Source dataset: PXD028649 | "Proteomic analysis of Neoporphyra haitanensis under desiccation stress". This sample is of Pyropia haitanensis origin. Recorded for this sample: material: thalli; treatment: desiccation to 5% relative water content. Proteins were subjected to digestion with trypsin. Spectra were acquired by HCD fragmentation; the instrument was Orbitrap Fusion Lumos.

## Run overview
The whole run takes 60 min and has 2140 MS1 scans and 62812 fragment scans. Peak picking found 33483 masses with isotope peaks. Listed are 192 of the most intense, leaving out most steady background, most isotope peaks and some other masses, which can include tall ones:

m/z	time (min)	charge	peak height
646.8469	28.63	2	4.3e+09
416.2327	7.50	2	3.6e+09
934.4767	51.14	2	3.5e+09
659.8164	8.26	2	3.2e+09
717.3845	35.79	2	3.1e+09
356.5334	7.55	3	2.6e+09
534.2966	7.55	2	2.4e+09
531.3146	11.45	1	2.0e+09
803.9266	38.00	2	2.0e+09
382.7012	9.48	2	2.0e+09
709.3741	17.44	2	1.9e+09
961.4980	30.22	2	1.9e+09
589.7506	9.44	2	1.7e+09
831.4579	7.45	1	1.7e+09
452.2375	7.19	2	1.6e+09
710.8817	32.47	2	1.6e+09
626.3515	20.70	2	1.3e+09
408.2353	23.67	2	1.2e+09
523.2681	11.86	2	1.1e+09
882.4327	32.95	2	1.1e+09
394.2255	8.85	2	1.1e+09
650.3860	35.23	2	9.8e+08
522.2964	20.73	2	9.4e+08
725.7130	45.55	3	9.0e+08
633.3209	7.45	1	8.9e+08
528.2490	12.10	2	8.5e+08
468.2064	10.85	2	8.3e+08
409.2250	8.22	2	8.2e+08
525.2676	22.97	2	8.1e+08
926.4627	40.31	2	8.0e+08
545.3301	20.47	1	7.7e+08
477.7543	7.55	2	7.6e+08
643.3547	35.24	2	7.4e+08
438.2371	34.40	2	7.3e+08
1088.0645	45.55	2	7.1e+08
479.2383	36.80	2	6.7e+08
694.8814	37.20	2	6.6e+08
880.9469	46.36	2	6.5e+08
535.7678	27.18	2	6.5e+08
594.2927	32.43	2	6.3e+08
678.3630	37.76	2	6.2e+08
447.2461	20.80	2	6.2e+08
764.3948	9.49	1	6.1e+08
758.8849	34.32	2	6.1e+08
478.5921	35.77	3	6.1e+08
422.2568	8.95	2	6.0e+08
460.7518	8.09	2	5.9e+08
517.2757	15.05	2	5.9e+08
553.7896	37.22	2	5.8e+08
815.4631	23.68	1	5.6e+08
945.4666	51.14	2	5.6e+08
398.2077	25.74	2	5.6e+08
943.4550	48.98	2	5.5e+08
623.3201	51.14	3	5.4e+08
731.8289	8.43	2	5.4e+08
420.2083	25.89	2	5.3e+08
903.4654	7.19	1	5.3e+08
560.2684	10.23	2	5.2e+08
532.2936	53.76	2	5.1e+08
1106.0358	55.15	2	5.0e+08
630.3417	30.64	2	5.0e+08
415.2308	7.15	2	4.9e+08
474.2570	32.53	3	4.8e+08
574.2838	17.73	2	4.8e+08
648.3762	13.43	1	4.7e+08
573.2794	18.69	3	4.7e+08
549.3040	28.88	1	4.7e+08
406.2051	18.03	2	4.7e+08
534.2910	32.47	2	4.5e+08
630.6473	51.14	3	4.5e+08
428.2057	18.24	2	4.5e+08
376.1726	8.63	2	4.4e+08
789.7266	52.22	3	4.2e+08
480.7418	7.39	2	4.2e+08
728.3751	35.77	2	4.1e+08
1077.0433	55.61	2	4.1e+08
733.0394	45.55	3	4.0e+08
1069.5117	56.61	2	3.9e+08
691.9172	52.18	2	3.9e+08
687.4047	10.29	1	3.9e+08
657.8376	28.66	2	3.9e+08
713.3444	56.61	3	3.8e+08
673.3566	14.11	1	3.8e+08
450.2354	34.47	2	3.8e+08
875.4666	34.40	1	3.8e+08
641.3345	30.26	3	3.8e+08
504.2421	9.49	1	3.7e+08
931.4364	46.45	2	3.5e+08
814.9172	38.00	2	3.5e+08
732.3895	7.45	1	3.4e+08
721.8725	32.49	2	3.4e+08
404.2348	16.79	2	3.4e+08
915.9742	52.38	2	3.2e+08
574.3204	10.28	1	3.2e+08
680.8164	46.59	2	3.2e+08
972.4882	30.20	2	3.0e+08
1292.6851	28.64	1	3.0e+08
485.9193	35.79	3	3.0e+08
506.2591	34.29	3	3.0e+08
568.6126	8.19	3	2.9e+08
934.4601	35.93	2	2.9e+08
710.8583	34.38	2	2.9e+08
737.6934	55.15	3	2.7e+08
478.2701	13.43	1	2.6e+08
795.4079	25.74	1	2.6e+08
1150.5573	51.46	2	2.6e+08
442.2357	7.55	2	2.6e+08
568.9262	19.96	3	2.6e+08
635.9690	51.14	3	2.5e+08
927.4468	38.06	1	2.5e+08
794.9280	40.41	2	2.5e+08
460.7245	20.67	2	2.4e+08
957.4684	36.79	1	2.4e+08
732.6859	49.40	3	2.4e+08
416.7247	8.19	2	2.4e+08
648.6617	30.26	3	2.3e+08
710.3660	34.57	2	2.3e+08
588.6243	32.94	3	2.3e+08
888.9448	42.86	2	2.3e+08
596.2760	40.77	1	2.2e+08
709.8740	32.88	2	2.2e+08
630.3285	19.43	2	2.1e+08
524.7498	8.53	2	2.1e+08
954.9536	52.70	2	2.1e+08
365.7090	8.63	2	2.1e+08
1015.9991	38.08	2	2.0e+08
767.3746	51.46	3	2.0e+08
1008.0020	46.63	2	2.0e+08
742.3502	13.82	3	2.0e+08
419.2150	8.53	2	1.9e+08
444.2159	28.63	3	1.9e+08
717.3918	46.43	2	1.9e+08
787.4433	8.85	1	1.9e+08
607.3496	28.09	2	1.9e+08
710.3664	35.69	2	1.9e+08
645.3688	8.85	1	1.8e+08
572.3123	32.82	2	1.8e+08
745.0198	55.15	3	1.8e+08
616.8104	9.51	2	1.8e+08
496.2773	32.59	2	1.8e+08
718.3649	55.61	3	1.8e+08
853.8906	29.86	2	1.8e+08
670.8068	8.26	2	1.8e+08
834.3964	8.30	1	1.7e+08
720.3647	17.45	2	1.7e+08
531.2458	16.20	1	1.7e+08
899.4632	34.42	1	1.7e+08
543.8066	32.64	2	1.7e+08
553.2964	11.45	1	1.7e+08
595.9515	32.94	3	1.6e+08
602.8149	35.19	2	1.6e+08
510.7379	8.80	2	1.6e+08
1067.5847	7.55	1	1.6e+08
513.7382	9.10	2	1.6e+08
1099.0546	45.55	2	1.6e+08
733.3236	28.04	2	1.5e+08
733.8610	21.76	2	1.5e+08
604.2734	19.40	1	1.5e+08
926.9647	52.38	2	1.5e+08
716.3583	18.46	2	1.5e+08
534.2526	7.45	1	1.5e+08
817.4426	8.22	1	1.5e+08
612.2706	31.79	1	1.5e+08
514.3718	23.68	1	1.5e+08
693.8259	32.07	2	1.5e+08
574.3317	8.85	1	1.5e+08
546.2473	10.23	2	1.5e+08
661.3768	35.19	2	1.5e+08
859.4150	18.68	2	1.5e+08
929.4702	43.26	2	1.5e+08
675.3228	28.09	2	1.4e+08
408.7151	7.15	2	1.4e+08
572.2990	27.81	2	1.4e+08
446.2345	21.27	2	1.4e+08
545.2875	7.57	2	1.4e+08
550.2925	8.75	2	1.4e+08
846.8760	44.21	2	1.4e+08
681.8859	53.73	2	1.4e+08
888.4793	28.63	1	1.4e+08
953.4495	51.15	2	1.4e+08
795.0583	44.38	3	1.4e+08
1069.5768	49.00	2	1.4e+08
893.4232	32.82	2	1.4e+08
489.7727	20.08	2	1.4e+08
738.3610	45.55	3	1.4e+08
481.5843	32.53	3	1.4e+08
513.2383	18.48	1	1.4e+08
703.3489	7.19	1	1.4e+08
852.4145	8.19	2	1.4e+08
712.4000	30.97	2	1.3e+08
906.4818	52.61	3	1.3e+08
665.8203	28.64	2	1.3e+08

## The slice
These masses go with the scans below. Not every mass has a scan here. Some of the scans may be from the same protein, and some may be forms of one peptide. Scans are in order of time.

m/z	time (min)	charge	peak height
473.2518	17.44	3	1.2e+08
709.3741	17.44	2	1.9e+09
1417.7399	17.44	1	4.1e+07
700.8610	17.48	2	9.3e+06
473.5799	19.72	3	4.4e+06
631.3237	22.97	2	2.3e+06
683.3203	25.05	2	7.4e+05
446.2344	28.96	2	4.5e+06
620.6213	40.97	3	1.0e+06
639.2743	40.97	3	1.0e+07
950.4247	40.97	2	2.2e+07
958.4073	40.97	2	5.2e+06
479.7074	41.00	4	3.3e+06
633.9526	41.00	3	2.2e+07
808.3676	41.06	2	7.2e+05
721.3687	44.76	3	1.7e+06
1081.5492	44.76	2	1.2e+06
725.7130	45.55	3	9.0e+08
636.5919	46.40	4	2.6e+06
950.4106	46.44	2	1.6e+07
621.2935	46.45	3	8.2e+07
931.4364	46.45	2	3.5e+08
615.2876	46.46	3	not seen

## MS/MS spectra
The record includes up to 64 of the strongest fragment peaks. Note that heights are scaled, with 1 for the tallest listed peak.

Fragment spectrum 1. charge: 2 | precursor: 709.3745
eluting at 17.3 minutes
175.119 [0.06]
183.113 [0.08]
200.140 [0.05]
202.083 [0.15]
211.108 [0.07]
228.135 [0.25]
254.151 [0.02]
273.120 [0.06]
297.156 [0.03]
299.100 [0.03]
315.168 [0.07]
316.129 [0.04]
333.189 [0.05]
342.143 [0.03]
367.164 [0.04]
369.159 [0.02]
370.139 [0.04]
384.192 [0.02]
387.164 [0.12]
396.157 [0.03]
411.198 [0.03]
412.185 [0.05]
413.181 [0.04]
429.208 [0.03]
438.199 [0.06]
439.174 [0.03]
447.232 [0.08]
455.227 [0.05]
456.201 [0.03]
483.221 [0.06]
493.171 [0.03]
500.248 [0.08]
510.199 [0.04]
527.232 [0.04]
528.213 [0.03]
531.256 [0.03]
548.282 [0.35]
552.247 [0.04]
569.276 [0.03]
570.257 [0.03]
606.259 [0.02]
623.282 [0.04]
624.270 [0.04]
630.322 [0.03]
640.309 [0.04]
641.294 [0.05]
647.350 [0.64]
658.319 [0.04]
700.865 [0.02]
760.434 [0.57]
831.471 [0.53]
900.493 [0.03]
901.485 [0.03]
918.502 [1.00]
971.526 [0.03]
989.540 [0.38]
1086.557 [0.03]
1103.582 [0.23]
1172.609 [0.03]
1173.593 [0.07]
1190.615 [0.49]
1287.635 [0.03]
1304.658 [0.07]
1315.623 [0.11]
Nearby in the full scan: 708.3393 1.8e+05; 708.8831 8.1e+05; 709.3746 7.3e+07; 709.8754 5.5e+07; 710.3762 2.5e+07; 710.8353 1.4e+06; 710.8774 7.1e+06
Proposed peptide: INSNASAIVTNSAR
Est. probability: 99%
Assignments: 175.119 (y1) | 200.140 (a2) | 202.083 (internal-NS) | 211.108 (b2-NH3) | 228.135 (b2) | 273.120 (internal-SNA) | 297.156 (b3-H2O) | 315.168 (b3) | 333.189 (y3) | 387.164 (internal-NSNA) | 411.198 (b4-H2O) | 412.185 (b4-NH3) | 429.208 (b4) | 447.232 (y4) | 483.221 (b5-NH3) | 500.248 (b5) | 531.256 (y5-NH3) | 548.282 (y5) | 570.257 (b6-NH3) | 630.322 (y6-NH3) | 640.309 (b7-H2O) | 641.294 (b7-NH3) | 647.350 (y6) | 658.319 (b7) | 700.865 (prec-NH3²⁺) | 760.434 (y7) | 831.471 (y8) | 900.493 (y9-H2O) | 901.485 (y9-NH3) | 918.502 (y9) | 971.526 (b10) | 989.540 (y10) | 1086.557 (y11-NH3) | 1103.582 (y11) | 1173.593 (y12-NH3) | 1190.615 (y12) | 1287.635 (y13-NH3) | 1304.658 (y13)

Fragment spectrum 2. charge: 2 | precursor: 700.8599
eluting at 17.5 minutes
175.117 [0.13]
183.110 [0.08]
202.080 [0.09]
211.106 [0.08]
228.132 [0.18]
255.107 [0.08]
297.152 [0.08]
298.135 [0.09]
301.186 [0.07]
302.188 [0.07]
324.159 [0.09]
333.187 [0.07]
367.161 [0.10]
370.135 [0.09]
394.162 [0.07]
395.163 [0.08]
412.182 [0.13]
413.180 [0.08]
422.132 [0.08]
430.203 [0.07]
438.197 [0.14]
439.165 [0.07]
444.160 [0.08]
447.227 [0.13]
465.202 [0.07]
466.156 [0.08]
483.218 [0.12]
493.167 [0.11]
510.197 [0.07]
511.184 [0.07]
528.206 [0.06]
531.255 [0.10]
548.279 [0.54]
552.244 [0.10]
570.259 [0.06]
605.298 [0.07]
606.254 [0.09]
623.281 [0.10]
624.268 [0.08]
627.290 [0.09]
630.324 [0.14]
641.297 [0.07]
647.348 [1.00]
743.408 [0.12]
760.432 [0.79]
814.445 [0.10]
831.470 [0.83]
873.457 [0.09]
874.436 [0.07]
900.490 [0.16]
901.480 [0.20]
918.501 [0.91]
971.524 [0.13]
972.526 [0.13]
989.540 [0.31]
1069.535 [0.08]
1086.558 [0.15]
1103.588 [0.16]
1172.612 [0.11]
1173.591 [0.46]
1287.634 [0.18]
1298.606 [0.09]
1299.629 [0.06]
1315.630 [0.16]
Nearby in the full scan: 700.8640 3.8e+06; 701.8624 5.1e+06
Relative to scan 1, the neutral mass is about 17.03 Da lighter. Recurring here: that scan's y3, y4, y5, y6, y7, y8, y9 and y10. Moved by the same mass: scan 1's b4 to 412.182, b5 to 483.218, b7 to 641.297, y11 to 1086.558, y12 to 1173.591.
Proposed peptide: INSN[Ammonia-loss]ASAIVTNSAR
Est. probability: 75%
Alternatives: another sequence or form (25%)
Assignments: 175.117 (y1) | 211.106 (b2-NH3) | 228.132 (b2) | 297.152 (b3-H2O) | 298.135 (b3-NH3) | 333.187 (y3) | 370.135 (internal-NSN[Ammonia-loss]A) | 395.163 (b4-NH3) | 412.182 (b4) | 430.203 (y4-NH3) | 447.227 (y4) | 465.202 (b5-H2O) | 483.218 (b5) | 531.255 (y5-NH3) | 548.279 (y5) | 552.244 (b6-H2O) | 570.259 (b6) | 623.281 (b7-H2O) | 624.268 (b7-NH3) | 630.324 (y6-NH3) | 641.297 (b7) | 647.348 (y6) | 743.408 (y7-NH3) | 760.432 (y7) | 814.445 (y8-NH3) | 831.470 (y8) | 900.490 (y9-H2O) | 901.480 (y9-NH3) | 918.501 (y9) | 971.524 (y10-H2O) | 972.526 (y10-NH3) | 989.540 (y10) | 1069.535 (y11-NH3) | 1086.558 (y11) | 1173.591 (y12) | 1287.634 (y13)

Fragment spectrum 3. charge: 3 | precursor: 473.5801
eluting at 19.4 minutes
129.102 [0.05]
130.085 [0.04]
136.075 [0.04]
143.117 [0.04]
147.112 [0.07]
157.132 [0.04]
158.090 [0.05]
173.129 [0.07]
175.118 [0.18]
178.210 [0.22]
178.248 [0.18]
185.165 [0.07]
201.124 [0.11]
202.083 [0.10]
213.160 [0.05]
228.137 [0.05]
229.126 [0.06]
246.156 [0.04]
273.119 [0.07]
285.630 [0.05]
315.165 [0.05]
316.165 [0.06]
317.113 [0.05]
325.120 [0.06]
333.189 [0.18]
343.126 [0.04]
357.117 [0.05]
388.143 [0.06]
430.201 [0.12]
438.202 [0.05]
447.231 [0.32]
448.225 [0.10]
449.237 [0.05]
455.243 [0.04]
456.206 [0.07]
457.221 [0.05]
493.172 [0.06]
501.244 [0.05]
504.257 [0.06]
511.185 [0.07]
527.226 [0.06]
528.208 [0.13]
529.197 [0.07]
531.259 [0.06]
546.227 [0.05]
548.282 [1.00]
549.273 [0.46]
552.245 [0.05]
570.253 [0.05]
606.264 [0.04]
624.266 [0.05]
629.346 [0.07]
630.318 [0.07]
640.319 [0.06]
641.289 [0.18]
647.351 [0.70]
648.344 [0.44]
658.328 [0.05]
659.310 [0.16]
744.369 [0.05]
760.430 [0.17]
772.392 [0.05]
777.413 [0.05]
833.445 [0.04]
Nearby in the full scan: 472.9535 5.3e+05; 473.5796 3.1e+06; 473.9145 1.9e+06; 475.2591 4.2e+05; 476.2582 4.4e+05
Compared with scan 1, the neutral mass is about 0.98 Da heavier. Recurring here: that scan's b2, b3, y1, y3, y4, y5, y6 and y7. Shifted by that mass: that scan's b4 to 430.201, b7 to 659.310.
Proposed peptide: INSN[Deamidated]ASAIVTNSAR
Est. probability: 80%
Alternatives: IN[Deamidated]SNASAIVTNSAR (10%)
The site of the modification is ambiguous.
Assignments for the leading candidate: 158.090 (y1-NH3) | 173.129 (internal-VT-CO) | 175.118 (y1) | 185.165 (internal-IV-CO) | 201.124 (internal-VT) | 202.083 (internal-NS) | 213.160 (internal-IV) | 228.137 (b2) | 229.126 (y2-NH3) | 246.156 (y2) | 273.119 (internal-NSA) | 315.165 (b3) | 316.165 (y3-NH3) | 317.113 (internal-NSN[Deamidated]) | 333.189 (y3) | 430.201 (b4) | 447.231 (y4) | 531.259 (y5-NH3) | 548.282 (y5) | 570.253 (b6-H2O) | 629.346 (y6-H2O) | 630.318 (y6-NH3) | 641.289 (b7-H2O) | 647.351 (y6) | 659.310 (b7) | 760.430 (y7) | 772.392 (b8)

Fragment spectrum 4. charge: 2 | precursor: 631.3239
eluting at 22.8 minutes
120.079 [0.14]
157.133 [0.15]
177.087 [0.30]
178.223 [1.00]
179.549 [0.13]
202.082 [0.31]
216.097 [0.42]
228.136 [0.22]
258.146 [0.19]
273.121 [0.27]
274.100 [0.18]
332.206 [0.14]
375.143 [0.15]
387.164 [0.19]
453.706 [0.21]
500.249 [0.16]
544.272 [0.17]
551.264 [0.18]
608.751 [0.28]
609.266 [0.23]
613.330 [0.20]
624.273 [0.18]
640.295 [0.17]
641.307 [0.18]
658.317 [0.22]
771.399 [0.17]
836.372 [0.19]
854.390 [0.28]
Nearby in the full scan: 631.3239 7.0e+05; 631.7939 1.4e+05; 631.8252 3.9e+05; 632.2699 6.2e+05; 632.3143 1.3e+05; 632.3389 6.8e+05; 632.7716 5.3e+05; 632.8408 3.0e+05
Compared with scan 1, the neutral mass is about 156.10 Da lighter. Recurring here: that scan's b2, b5 and b7. Moved by the same mass: scan 1's y3 to 177.087 (y2 here).
Proposed peptide: INSNASAIVTNSA
Est. probability: 90%
Assignments: 177.087 (y2) | 228.136 (b2) | 273.121 (y3-H2O) | 274.100 (y3-NH3) | 387.164 (internal-NSNA) | 500.249 (b5) | 640.295 (b7-H2O) | 658.317 (b7) | 771.399 (b8)

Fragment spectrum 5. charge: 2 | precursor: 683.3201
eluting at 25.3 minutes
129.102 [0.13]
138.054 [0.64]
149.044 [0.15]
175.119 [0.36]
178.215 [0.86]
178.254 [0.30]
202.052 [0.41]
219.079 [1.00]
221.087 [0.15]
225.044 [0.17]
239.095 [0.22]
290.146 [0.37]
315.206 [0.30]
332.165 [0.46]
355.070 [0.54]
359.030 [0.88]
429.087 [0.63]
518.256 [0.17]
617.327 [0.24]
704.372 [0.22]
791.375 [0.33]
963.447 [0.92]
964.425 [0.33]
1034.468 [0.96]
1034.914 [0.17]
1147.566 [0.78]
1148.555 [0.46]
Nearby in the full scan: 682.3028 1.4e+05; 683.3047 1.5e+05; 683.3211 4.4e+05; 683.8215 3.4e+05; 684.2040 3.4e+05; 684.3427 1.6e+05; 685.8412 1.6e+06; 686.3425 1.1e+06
Proposed peptide: AM[Oxidation]IAGDSSVLDDR
Est. probability: 99%
Assignments: 175.119 (y1) | 219.079 (b2) | 290.146 (y2) | 332.165 (b3) | 518.256 (y4) | 617.327 (y5) | 963.447 (y9) | 1034.468 (y10) | 1147.566 (y11)

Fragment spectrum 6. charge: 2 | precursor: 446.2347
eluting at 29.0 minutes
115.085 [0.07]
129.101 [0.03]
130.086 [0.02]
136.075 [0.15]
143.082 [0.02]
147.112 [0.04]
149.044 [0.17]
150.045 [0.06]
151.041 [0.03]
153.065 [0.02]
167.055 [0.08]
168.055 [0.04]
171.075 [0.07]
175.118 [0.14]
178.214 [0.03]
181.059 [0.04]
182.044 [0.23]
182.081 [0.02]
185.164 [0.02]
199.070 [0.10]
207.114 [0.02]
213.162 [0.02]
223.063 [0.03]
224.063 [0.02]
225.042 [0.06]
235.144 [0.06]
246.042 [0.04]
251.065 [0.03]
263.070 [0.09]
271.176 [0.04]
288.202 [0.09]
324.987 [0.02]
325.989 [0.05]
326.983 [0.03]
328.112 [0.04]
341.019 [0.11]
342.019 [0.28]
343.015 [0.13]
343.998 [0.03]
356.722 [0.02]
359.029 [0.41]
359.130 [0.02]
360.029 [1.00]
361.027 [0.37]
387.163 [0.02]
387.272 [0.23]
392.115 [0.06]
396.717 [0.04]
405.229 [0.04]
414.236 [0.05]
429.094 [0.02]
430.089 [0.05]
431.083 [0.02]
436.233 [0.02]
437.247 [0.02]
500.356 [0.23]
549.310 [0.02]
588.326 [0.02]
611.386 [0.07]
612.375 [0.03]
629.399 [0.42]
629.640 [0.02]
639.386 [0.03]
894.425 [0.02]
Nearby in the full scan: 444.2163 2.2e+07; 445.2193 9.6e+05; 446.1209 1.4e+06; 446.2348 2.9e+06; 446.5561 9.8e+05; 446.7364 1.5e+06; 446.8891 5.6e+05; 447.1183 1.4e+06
Proposed peptide: DM[Oxidation]EIVLR
Est. probability: 99%
Assignments: 175.118 (y1) | 199.070 (b2-CH4SO) | 263.070 (b2) | 271.176 (y2-NH3) | 288.202 (y2) | 328.112 (b3-CH4SO) | 387.272 (y3) | 392.115 (b3) | 414.236 (prec-CH4SO²⁺) | 500.356 (y4) | 611.386 (y5-H2O) | 612.375 (y5-NH3) | 629.399 (y5)

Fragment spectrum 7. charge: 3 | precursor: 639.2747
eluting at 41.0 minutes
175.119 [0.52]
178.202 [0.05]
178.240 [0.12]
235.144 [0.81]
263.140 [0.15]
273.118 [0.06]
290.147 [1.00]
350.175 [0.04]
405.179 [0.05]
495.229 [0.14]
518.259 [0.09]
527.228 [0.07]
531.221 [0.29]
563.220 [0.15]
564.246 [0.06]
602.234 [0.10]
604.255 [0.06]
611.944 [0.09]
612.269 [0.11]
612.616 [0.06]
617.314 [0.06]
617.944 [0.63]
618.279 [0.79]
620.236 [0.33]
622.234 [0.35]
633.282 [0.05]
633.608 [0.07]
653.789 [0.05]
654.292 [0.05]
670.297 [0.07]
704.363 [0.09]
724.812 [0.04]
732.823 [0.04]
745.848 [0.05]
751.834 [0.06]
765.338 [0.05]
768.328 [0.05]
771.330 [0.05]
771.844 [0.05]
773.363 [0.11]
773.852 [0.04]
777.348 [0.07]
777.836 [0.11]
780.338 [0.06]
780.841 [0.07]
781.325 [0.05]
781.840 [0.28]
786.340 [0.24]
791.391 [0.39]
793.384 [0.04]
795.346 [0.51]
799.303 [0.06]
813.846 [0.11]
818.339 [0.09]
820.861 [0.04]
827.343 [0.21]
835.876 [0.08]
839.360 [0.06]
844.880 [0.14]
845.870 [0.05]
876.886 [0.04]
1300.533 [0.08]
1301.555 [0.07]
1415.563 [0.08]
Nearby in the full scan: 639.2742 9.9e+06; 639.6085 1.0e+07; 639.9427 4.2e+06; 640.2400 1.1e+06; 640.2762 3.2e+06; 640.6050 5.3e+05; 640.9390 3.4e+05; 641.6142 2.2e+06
Relative to scan 5, the neutral mass is about 550.18 Da heavier. Shared peaks include that scan's y1, y2, y4 and y5.
Proposed peptide: YVSYAM[Oxidation]IAGDSSVLDDR and a calcium ion in place of two protons (+37.947 Da), position not fixed by the fragments
Est. probability: 90%
Assignments: 175.119 (y1) | 235.144 (a2) | 263.140 (b2) | 273.118 (y2-NH3) | 290.147 (y2) | 350.175 (b3) | 405.179 (y3) | 495.229 (b4-H2O) | 518.259 (y4) | 617.314 (y5) | 617.944 (prec-CH4SO³⁺) | 618.279 (prec-CH4SO³⁺ M+1) | 633.282 (prec-H2O³⁺) | 633.608 (prec-NH3³⁺) | 704.363 (y6) | 791.391 (y7) | 795.346 (y15-CH4SO²⁺) | 818.339 (y15-H2O²⁺) | 827.343 (y15²⁺) | 844.880 (y16-CH4SO²⁺) | 876.886 (y16²⁺)

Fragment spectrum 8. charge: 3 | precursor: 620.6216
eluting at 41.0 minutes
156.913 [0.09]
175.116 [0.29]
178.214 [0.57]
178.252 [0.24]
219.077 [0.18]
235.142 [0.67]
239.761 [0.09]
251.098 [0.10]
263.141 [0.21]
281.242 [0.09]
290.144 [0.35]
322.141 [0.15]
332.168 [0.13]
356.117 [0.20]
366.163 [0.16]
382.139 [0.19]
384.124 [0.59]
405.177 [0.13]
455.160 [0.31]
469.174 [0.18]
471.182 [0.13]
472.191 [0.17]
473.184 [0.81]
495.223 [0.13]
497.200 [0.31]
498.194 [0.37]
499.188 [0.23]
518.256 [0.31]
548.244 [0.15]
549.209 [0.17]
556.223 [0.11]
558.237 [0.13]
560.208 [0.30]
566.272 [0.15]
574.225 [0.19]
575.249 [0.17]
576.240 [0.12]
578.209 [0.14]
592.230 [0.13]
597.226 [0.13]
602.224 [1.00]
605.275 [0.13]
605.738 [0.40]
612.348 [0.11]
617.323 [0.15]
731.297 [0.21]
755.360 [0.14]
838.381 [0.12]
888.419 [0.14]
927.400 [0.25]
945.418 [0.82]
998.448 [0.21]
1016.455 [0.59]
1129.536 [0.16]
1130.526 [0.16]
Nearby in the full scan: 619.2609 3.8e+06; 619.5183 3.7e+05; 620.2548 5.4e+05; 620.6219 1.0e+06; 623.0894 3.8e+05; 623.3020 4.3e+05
Proposed peptide: YVSYAM[Oxidation]IAGDSS[Dehydrated]VLDDR
Est. probability: 35%
Alternatives: YVSYAM[Oxidation]IAGDS[Dehydrated]SVLDDR (35%); YVSYAM[Oxidation]IAGD[Dehydrated]SSVLDDR (20%)
The site of the modification is ambiguous.
Assignments for the leading candidate: 175.116 (y1) | 235.142 (a2) | 263.141 (b2) | 290.144 (y2) | 382.139 (internal-YAM[Oxidation]) | 405.177 (y3) | 469.174 (internal-SYAM[Oxidation]) | 495.223 (b4-H2O) | 518.256 (y4) | 617.323 (y5) | 731.297 (b6) | 755.360 (y7-H2O) | 888.419 (y8) | 927.400 (y9-H2O) | 945.418 (y9) | 998.448 (y10-H2O) | 1016.455 (y10) | 1129.536 (y11)

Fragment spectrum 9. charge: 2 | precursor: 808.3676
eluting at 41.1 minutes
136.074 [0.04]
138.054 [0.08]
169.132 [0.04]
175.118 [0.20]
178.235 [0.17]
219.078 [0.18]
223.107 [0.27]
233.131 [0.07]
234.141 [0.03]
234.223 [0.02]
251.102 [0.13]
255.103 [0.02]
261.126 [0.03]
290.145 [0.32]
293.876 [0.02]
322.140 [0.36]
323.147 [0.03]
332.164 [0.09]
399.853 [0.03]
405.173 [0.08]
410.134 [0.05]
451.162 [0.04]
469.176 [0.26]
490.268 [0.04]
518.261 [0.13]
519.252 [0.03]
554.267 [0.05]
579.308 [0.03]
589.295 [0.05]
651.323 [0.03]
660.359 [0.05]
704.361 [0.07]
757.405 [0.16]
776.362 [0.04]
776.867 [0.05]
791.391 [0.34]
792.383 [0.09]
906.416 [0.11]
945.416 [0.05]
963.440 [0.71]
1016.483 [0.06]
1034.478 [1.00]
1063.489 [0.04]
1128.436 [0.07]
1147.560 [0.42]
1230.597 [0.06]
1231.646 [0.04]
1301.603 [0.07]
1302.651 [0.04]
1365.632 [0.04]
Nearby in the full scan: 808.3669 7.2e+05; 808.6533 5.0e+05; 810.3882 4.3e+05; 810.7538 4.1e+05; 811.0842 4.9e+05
Against scan 5, this peptide measures about 250.10 Da heavier. The peaks in common include scan 5's y1, y2, y4, y9, y10 and y11. Shifted by that mass: scan 5's b2 to 469.176 (b4 here).
Proposed peptide: SYAM[Oxidation]IAGDSSVLDDR
Est. probability: 99%
Assignments: 136.074 (Y immonium) | 175.118 (y1) | 219.078 (internal-AM[Oxidation]) | 223.107 (a2) | 233.131 (internal-M[Oxidation]I-CO) | 251.102 (b2) | 261.126 (internal-M[Oxidation]I) | 290.145 (y2) | 322.140 (b3) | 332.164 (internal-AM[Oxidation]I) | 405.173 (y3) | 451.162 (b4-H2O) | 469.176 (b4) | 518.261 (y4) | 589.295 (b6-CH4SO) | 704.361 (y6) | 791.391 (y7) | 906.416 (y8) | 963.440 (y9) | 1034.478 (y10) | 1147.560 (y11) | 1230.597 (y12-CH4SO) | 1365.632 (y13)

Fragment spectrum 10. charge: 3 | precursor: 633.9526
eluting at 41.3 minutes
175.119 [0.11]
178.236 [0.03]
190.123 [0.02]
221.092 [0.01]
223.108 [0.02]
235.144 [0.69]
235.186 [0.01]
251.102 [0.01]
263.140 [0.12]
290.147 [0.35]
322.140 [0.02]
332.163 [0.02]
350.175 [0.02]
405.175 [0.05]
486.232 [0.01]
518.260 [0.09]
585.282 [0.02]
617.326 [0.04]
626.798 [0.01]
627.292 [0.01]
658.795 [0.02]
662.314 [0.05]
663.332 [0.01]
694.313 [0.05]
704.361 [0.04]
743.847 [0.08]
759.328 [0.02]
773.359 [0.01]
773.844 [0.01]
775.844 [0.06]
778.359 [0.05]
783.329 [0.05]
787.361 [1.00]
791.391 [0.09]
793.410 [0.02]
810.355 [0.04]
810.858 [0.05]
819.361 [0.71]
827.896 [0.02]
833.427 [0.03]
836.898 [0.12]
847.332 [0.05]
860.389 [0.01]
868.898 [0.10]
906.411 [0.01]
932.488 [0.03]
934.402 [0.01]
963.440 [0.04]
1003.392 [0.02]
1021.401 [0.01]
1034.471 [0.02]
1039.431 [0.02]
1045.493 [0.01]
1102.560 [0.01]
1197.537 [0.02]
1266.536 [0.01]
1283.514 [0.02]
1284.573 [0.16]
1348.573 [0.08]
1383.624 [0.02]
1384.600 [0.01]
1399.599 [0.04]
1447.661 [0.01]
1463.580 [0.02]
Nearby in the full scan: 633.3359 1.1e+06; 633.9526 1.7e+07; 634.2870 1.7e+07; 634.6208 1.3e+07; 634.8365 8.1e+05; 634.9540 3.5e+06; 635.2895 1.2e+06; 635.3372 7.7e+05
Proposed peptide: no reliable match

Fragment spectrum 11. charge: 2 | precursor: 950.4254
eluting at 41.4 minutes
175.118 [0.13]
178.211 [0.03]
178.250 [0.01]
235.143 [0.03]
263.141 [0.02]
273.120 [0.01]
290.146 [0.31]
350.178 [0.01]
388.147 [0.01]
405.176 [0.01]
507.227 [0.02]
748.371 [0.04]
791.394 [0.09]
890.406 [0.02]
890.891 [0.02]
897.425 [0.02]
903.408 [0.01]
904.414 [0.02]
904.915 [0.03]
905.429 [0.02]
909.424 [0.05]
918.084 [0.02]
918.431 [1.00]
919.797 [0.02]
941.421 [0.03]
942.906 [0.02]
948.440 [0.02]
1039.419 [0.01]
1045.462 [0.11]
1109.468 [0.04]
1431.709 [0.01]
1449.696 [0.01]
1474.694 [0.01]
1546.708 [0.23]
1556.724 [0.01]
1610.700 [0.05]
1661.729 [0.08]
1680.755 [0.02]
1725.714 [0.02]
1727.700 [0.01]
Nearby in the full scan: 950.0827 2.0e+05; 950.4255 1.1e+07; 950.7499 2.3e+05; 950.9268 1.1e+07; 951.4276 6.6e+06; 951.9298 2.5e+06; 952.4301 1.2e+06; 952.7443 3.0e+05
Proposed peptide: YVSYAM[Oxidation]IAGDSSVLDDR with a sodium ion in place of a proton (+21.982 Da); the site is not settled
Est. probability: 40%
Alternatives: another sequence or form (60%)
Assignments: 175.118 (y1) | 235.143 (a2) | 263.141 (b2) | 273.120 (y2-NH3) | 290.146 (y2) | 388.147 (y3-NH3) | 405.176 (y3) | 791.394 (y7) | 897.425 (b8-H2O) | 918.431 (prec-CH4SO²⁺) | 941.421 (prec-H2O²⁺) | 1039.419 (y10-NH3) | 1045.462 (b10-CH4SO) | 1109.468 (b10) | 1546.708 (b15-CH4SO) | 1610.700 (b15) | 1661.729 (b16-CH4SO) | 1725.714 (b16)

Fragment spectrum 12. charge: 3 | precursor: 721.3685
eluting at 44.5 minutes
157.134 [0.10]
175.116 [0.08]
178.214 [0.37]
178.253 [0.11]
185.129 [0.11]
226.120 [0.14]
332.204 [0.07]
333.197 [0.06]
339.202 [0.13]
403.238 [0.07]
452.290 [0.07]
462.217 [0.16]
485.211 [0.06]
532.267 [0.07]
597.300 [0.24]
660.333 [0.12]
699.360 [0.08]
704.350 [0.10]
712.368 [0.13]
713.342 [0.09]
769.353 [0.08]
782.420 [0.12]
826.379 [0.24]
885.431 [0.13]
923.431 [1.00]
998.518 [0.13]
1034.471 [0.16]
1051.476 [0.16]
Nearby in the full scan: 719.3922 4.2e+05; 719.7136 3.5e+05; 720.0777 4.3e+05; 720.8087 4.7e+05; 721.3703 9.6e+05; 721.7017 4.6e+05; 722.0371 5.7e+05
Proposed peptide: ALFAEQPQLIQPGGN[Deamidated]AYTSR
Est. probability: 98%
Assignments: 157.134 (a2) | 175.116 (y1) | 185.129 (b2) | 226.120 (internal-QP) | 339.202 (internal-PQL) | 403.238 (b4) | 452.290 (internal-PQLI) | 462.217 (y9²⁺) | 532.267 (b5) | 597.300 (y5) | 660.333 (b6) | 769.353 (y7) | 826.379 (y8) | 885.431 (b8) | 923.431 (y9) | 998.518 (b9) | 1034.471 (y10-NH3) | 1051.476 (y10)

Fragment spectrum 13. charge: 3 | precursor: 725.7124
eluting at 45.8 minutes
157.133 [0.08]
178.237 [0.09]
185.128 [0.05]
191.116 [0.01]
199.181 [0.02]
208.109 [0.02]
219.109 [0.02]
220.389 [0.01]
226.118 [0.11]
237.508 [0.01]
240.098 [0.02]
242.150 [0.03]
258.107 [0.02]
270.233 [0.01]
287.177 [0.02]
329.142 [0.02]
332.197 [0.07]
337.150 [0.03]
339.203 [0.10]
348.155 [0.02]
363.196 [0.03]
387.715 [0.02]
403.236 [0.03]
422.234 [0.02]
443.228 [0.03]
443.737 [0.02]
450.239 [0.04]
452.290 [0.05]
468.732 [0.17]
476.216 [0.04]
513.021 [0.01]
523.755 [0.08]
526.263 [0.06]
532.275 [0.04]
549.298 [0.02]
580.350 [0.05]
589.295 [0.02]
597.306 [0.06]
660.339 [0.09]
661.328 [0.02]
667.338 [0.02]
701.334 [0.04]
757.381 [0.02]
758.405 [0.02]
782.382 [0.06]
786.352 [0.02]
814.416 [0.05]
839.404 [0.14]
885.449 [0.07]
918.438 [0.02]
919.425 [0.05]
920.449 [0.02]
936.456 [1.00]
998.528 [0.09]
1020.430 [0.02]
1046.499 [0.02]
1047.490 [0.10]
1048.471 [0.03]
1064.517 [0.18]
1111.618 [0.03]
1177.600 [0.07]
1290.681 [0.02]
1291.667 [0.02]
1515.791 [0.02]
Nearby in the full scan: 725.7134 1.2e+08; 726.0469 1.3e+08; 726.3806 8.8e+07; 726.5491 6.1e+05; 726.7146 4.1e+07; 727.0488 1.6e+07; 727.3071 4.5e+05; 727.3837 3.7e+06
Proposed peptide: no confident match

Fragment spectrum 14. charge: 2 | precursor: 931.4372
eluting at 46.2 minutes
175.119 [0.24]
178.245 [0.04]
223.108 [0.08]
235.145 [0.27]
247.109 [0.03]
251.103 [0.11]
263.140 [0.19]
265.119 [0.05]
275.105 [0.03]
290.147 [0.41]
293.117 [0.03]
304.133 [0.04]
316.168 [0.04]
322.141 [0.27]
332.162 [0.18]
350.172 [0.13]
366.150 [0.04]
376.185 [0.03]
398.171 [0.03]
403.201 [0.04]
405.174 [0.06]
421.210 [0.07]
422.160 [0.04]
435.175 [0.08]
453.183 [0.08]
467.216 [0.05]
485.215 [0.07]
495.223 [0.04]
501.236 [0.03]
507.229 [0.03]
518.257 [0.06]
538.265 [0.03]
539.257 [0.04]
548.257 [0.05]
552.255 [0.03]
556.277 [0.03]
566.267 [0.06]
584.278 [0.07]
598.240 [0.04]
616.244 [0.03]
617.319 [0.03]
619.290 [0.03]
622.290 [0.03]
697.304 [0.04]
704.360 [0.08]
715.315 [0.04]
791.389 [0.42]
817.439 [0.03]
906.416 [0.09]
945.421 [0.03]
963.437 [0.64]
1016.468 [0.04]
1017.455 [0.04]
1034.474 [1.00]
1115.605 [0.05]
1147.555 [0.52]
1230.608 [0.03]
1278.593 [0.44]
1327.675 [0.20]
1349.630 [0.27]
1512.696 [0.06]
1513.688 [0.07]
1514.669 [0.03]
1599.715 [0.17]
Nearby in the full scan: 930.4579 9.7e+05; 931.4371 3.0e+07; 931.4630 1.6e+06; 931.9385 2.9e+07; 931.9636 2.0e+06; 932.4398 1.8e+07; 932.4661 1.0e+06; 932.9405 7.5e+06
Against scan 7, the neutral mass is about 53.94 Da lighter. Shared peaks include that scan's b3, y1, y2, y3, y4, y5, y6 and y7.
Proposed peptide: YVSYAMIAGDSSVLDDR
Est. probability: 99%
Assignments: 175.119 (y1) | 223.108 (internal-SY-CO) | 235.145 (a2) | 251.103 (internal-SY) | 263.140 (b2) | 290.147 (y2) | 316.168 (internal-AMI) | 322.141 (internal-SYA) | 332.162 (b3-H2O) | 350.172 (b3) | 366.150 (internal-YAM) | 405.174 (y3) | 421.210 (internal-VSYA) | 453.183 (internal-SYAM) | 495.223 (b4-H2O) | 501.236 (y4-NH3) | 518.257 (y4) | 556.277 (a5) | 566.267 (b5-H2O) | 584.278 (b5) | 617.319 (y5) | 697.304 (b6-H2O) | 704.360 (y6) | 715.315 (b6) | 791.389 (y7) | 906.416 (y8) | 945.421 (y9-H2O) | 963.437 (y9) | 1016.468 (y10-H2O) | 1017.455 (y10-NH3) | 1034.474 (y10) | 1147.555 (y11) | 1278.593 (y12) | 1349.630 (y13) | 1512.696 (y14) | 1513.688 (y14 M+1) | 1599.715 (y15)

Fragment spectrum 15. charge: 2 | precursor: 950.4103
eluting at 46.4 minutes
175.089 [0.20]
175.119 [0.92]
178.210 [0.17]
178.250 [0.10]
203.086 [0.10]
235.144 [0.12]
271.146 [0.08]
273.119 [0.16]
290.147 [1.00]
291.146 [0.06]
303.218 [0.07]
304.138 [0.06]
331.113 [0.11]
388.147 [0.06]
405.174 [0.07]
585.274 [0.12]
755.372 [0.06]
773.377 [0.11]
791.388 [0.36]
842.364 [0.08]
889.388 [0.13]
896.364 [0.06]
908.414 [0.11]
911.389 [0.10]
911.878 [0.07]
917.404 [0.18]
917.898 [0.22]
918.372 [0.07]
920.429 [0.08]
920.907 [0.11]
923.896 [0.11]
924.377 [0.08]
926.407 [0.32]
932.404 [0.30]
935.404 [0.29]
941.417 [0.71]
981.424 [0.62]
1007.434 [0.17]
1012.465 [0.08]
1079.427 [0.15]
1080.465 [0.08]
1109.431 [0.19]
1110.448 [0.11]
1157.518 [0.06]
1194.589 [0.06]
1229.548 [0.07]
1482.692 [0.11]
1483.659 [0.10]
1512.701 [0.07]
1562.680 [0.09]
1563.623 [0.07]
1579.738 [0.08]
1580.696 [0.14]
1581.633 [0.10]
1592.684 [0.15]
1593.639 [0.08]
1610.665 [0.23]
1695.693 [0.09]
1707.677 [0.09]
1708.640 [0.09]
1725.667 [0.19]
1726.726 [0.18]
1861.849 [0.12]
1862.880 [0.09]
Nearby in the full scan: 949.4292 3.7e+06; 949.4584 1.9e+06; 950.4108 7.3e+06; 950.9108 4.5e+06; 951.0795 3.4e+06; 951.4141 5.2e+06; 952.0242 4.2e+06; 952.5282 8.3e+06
Proposed peptide: unidentified

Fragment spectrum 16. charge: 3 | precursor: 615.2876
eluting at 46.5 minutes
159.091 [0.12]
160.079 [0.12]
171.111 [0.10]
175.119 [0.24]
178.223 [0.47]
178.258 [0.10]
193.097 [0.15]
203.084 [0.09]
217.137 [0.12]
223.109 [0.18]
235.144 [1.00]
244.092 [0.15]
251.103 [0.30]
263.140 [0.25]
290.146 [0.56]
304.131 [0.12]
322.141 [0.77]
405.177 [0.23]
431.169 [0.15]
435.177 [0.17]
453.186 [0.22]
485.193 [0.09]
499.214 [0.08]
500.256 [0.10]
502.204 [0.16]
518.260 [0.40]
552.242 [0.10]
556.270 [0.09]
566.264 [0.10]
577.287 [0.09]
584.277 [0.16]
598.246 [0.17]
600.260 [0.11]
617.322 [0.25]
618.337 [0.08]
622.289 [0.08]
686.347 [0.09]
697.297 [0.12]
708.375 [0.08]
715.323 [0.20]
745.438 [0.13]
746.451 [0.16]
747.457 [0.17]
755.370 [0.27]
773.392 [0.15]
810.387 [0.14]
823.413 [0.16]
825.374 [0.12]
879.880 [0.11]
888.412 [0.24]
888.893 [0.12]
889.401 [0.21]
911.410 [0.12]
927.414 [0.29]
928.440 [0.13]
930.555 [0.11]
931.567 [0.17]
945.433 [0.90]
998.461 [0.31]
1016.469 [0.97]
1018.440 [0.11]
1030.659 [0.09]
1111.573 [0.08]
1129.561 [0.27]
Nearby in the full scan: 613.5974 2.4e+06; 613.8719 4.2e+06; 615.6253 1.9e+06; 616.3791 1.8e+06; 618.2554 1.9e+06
Against scan 14, the neutral mass is about 18.02 Da lighter. Recurring here: scan 14's b2, b5, b6, y1, y2, y3, y4 and y5. Shifted by that mass: scan 14's y6 to 686.347, y8 to 888.412, y9 to 945.433, y10 to 1016.469, y11 to 1129.561.
Proposed peptide: YVSYAMIAGDSS[Dehydrated]VLDDR
Est. probability: 80%
Alternatives: YVSYAMIAGDS[Dehydrated]SVLDDR (10%)
The site of the modification is ambiguous.
Assignments for the leading candidate: 175.119 (y1) | 203.084 (internal-AM) | 223.109 (internal-SY-CO) | 235.144 (a2) | 244.092 (internal-AGD) | 251.103 (internal-SY) | 263.140 (b2) | 290.146 (y2) | 304.131 (internal-SYA-H2O) | 322.141 (internal-SYA) | 405.177 (y3) | 453.186 (internal-SYAM) | 500.256 (y4-H2O) | 518.260 (y4) | 556.270 (y11-H2O²⁺) | 566.264 (b5-H2O) | 584.277 (b5) | 617.322 (y5) | 622.289 (y12-NH3²⁺) | 686.347 (y6) | 697.297 (b6-H2O) | 715.323 (b6) | 755.370 (y7-H2O) | 773.392 (y7) | 810.387 (b7-H2O) | 888.412 (y8) | 927.414 (y9-H2O) | 945.433 (y9) | 998.461 (y10-H2O) | 1016.469 (y10) | 1129.561 (y11)

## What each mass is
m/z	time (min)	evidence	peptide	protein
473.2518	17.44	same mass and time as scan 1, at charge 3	INSNASAIVTNSAR	cpcB
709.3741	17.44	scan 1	INSNASAIVTNSAR	cpcB
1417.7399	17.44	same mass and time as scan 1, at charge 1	INSNASAIVTNSAR	cpcB
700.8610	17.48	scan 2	INSN[Ammonia-loss]ASAIVTNSAR (uncertain)	cpcB, if the peptide is right
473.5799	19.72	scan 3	INSN[Deamidated]ASAIVTNSAR (site uncertain)	cpcB
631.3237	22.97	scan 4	INSNASAIVTNSA	cpcB
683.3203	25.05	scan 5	AM[Oxidation]IAGDSSVLDDR	cpcB
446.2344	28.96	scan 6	DM[Oxidation]EIVLR	cpcB
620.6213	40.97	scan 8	YVSYAM[Oxidation]IAGDSS[Dehydrated]VLDDR (site uncertain)	cpcB
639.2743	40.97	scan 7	YVSYAM[Oxidation]IAGDSSVLDDR and a calcium ion in place of two protons (+37.947 Da), position not fixed by the fragments	cpcB
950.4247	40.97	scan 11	YVSYAM[Oxidation]IAGDSSVLDDR and a sodium ion in place of a proton (+21.982 Da), position not fixed by the fragments (only a guess)	cpcB, if the peptide is right
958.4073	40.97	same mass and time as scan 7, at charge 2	YVSYAM[Oxidation]IAGDSSVLDDR + a calcium ion in place of two protons (+37.947 Da) (site open)	cpcB
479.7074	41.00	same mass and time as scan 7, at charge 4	YVSYAM[Oxidation]IAGDSSVLDDR with a calcium ion in place of two protons (+37.947 Da) (unlocalised)	cpcB
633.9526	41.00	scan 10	not assigned	-
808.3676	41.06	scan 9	SYAM[Oxidation]IAGDSSVLDDR	cpcB
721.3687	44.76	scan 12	ALFAEQPQLIQPGGN[Deamidated]AYTSR	cpcB
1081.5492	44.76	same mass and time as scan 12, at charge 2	ALFAEQPQLIQPGGN[Deamidated]AYTSR	cpcB
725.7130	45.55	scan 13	not assigned	-
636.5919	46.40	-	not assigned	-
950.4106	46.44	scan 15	not assigned	-
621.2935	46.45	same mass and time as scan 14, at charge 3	YVSYAMIAGDSSVLDDR	cpcB
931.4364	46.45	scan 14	YVSYAMIAGDSSVLDDR	cpcB
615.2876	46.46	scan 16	YVSYAMIAGDSS[Dehydrated]VLDDR (site uncertain)	cpcB

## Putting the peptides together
- Scans 1, 3, 4, 5, 6, 7, 8, 9, 12, 14 and 16: 7 peptides of C-phycocyanin beta chain (cpcB, Q1XDB0, Pyropia yezoensis). These scans cover residues 44-77 and 85-108 of its 172 residues. Scans 2 and 11 may belong here too.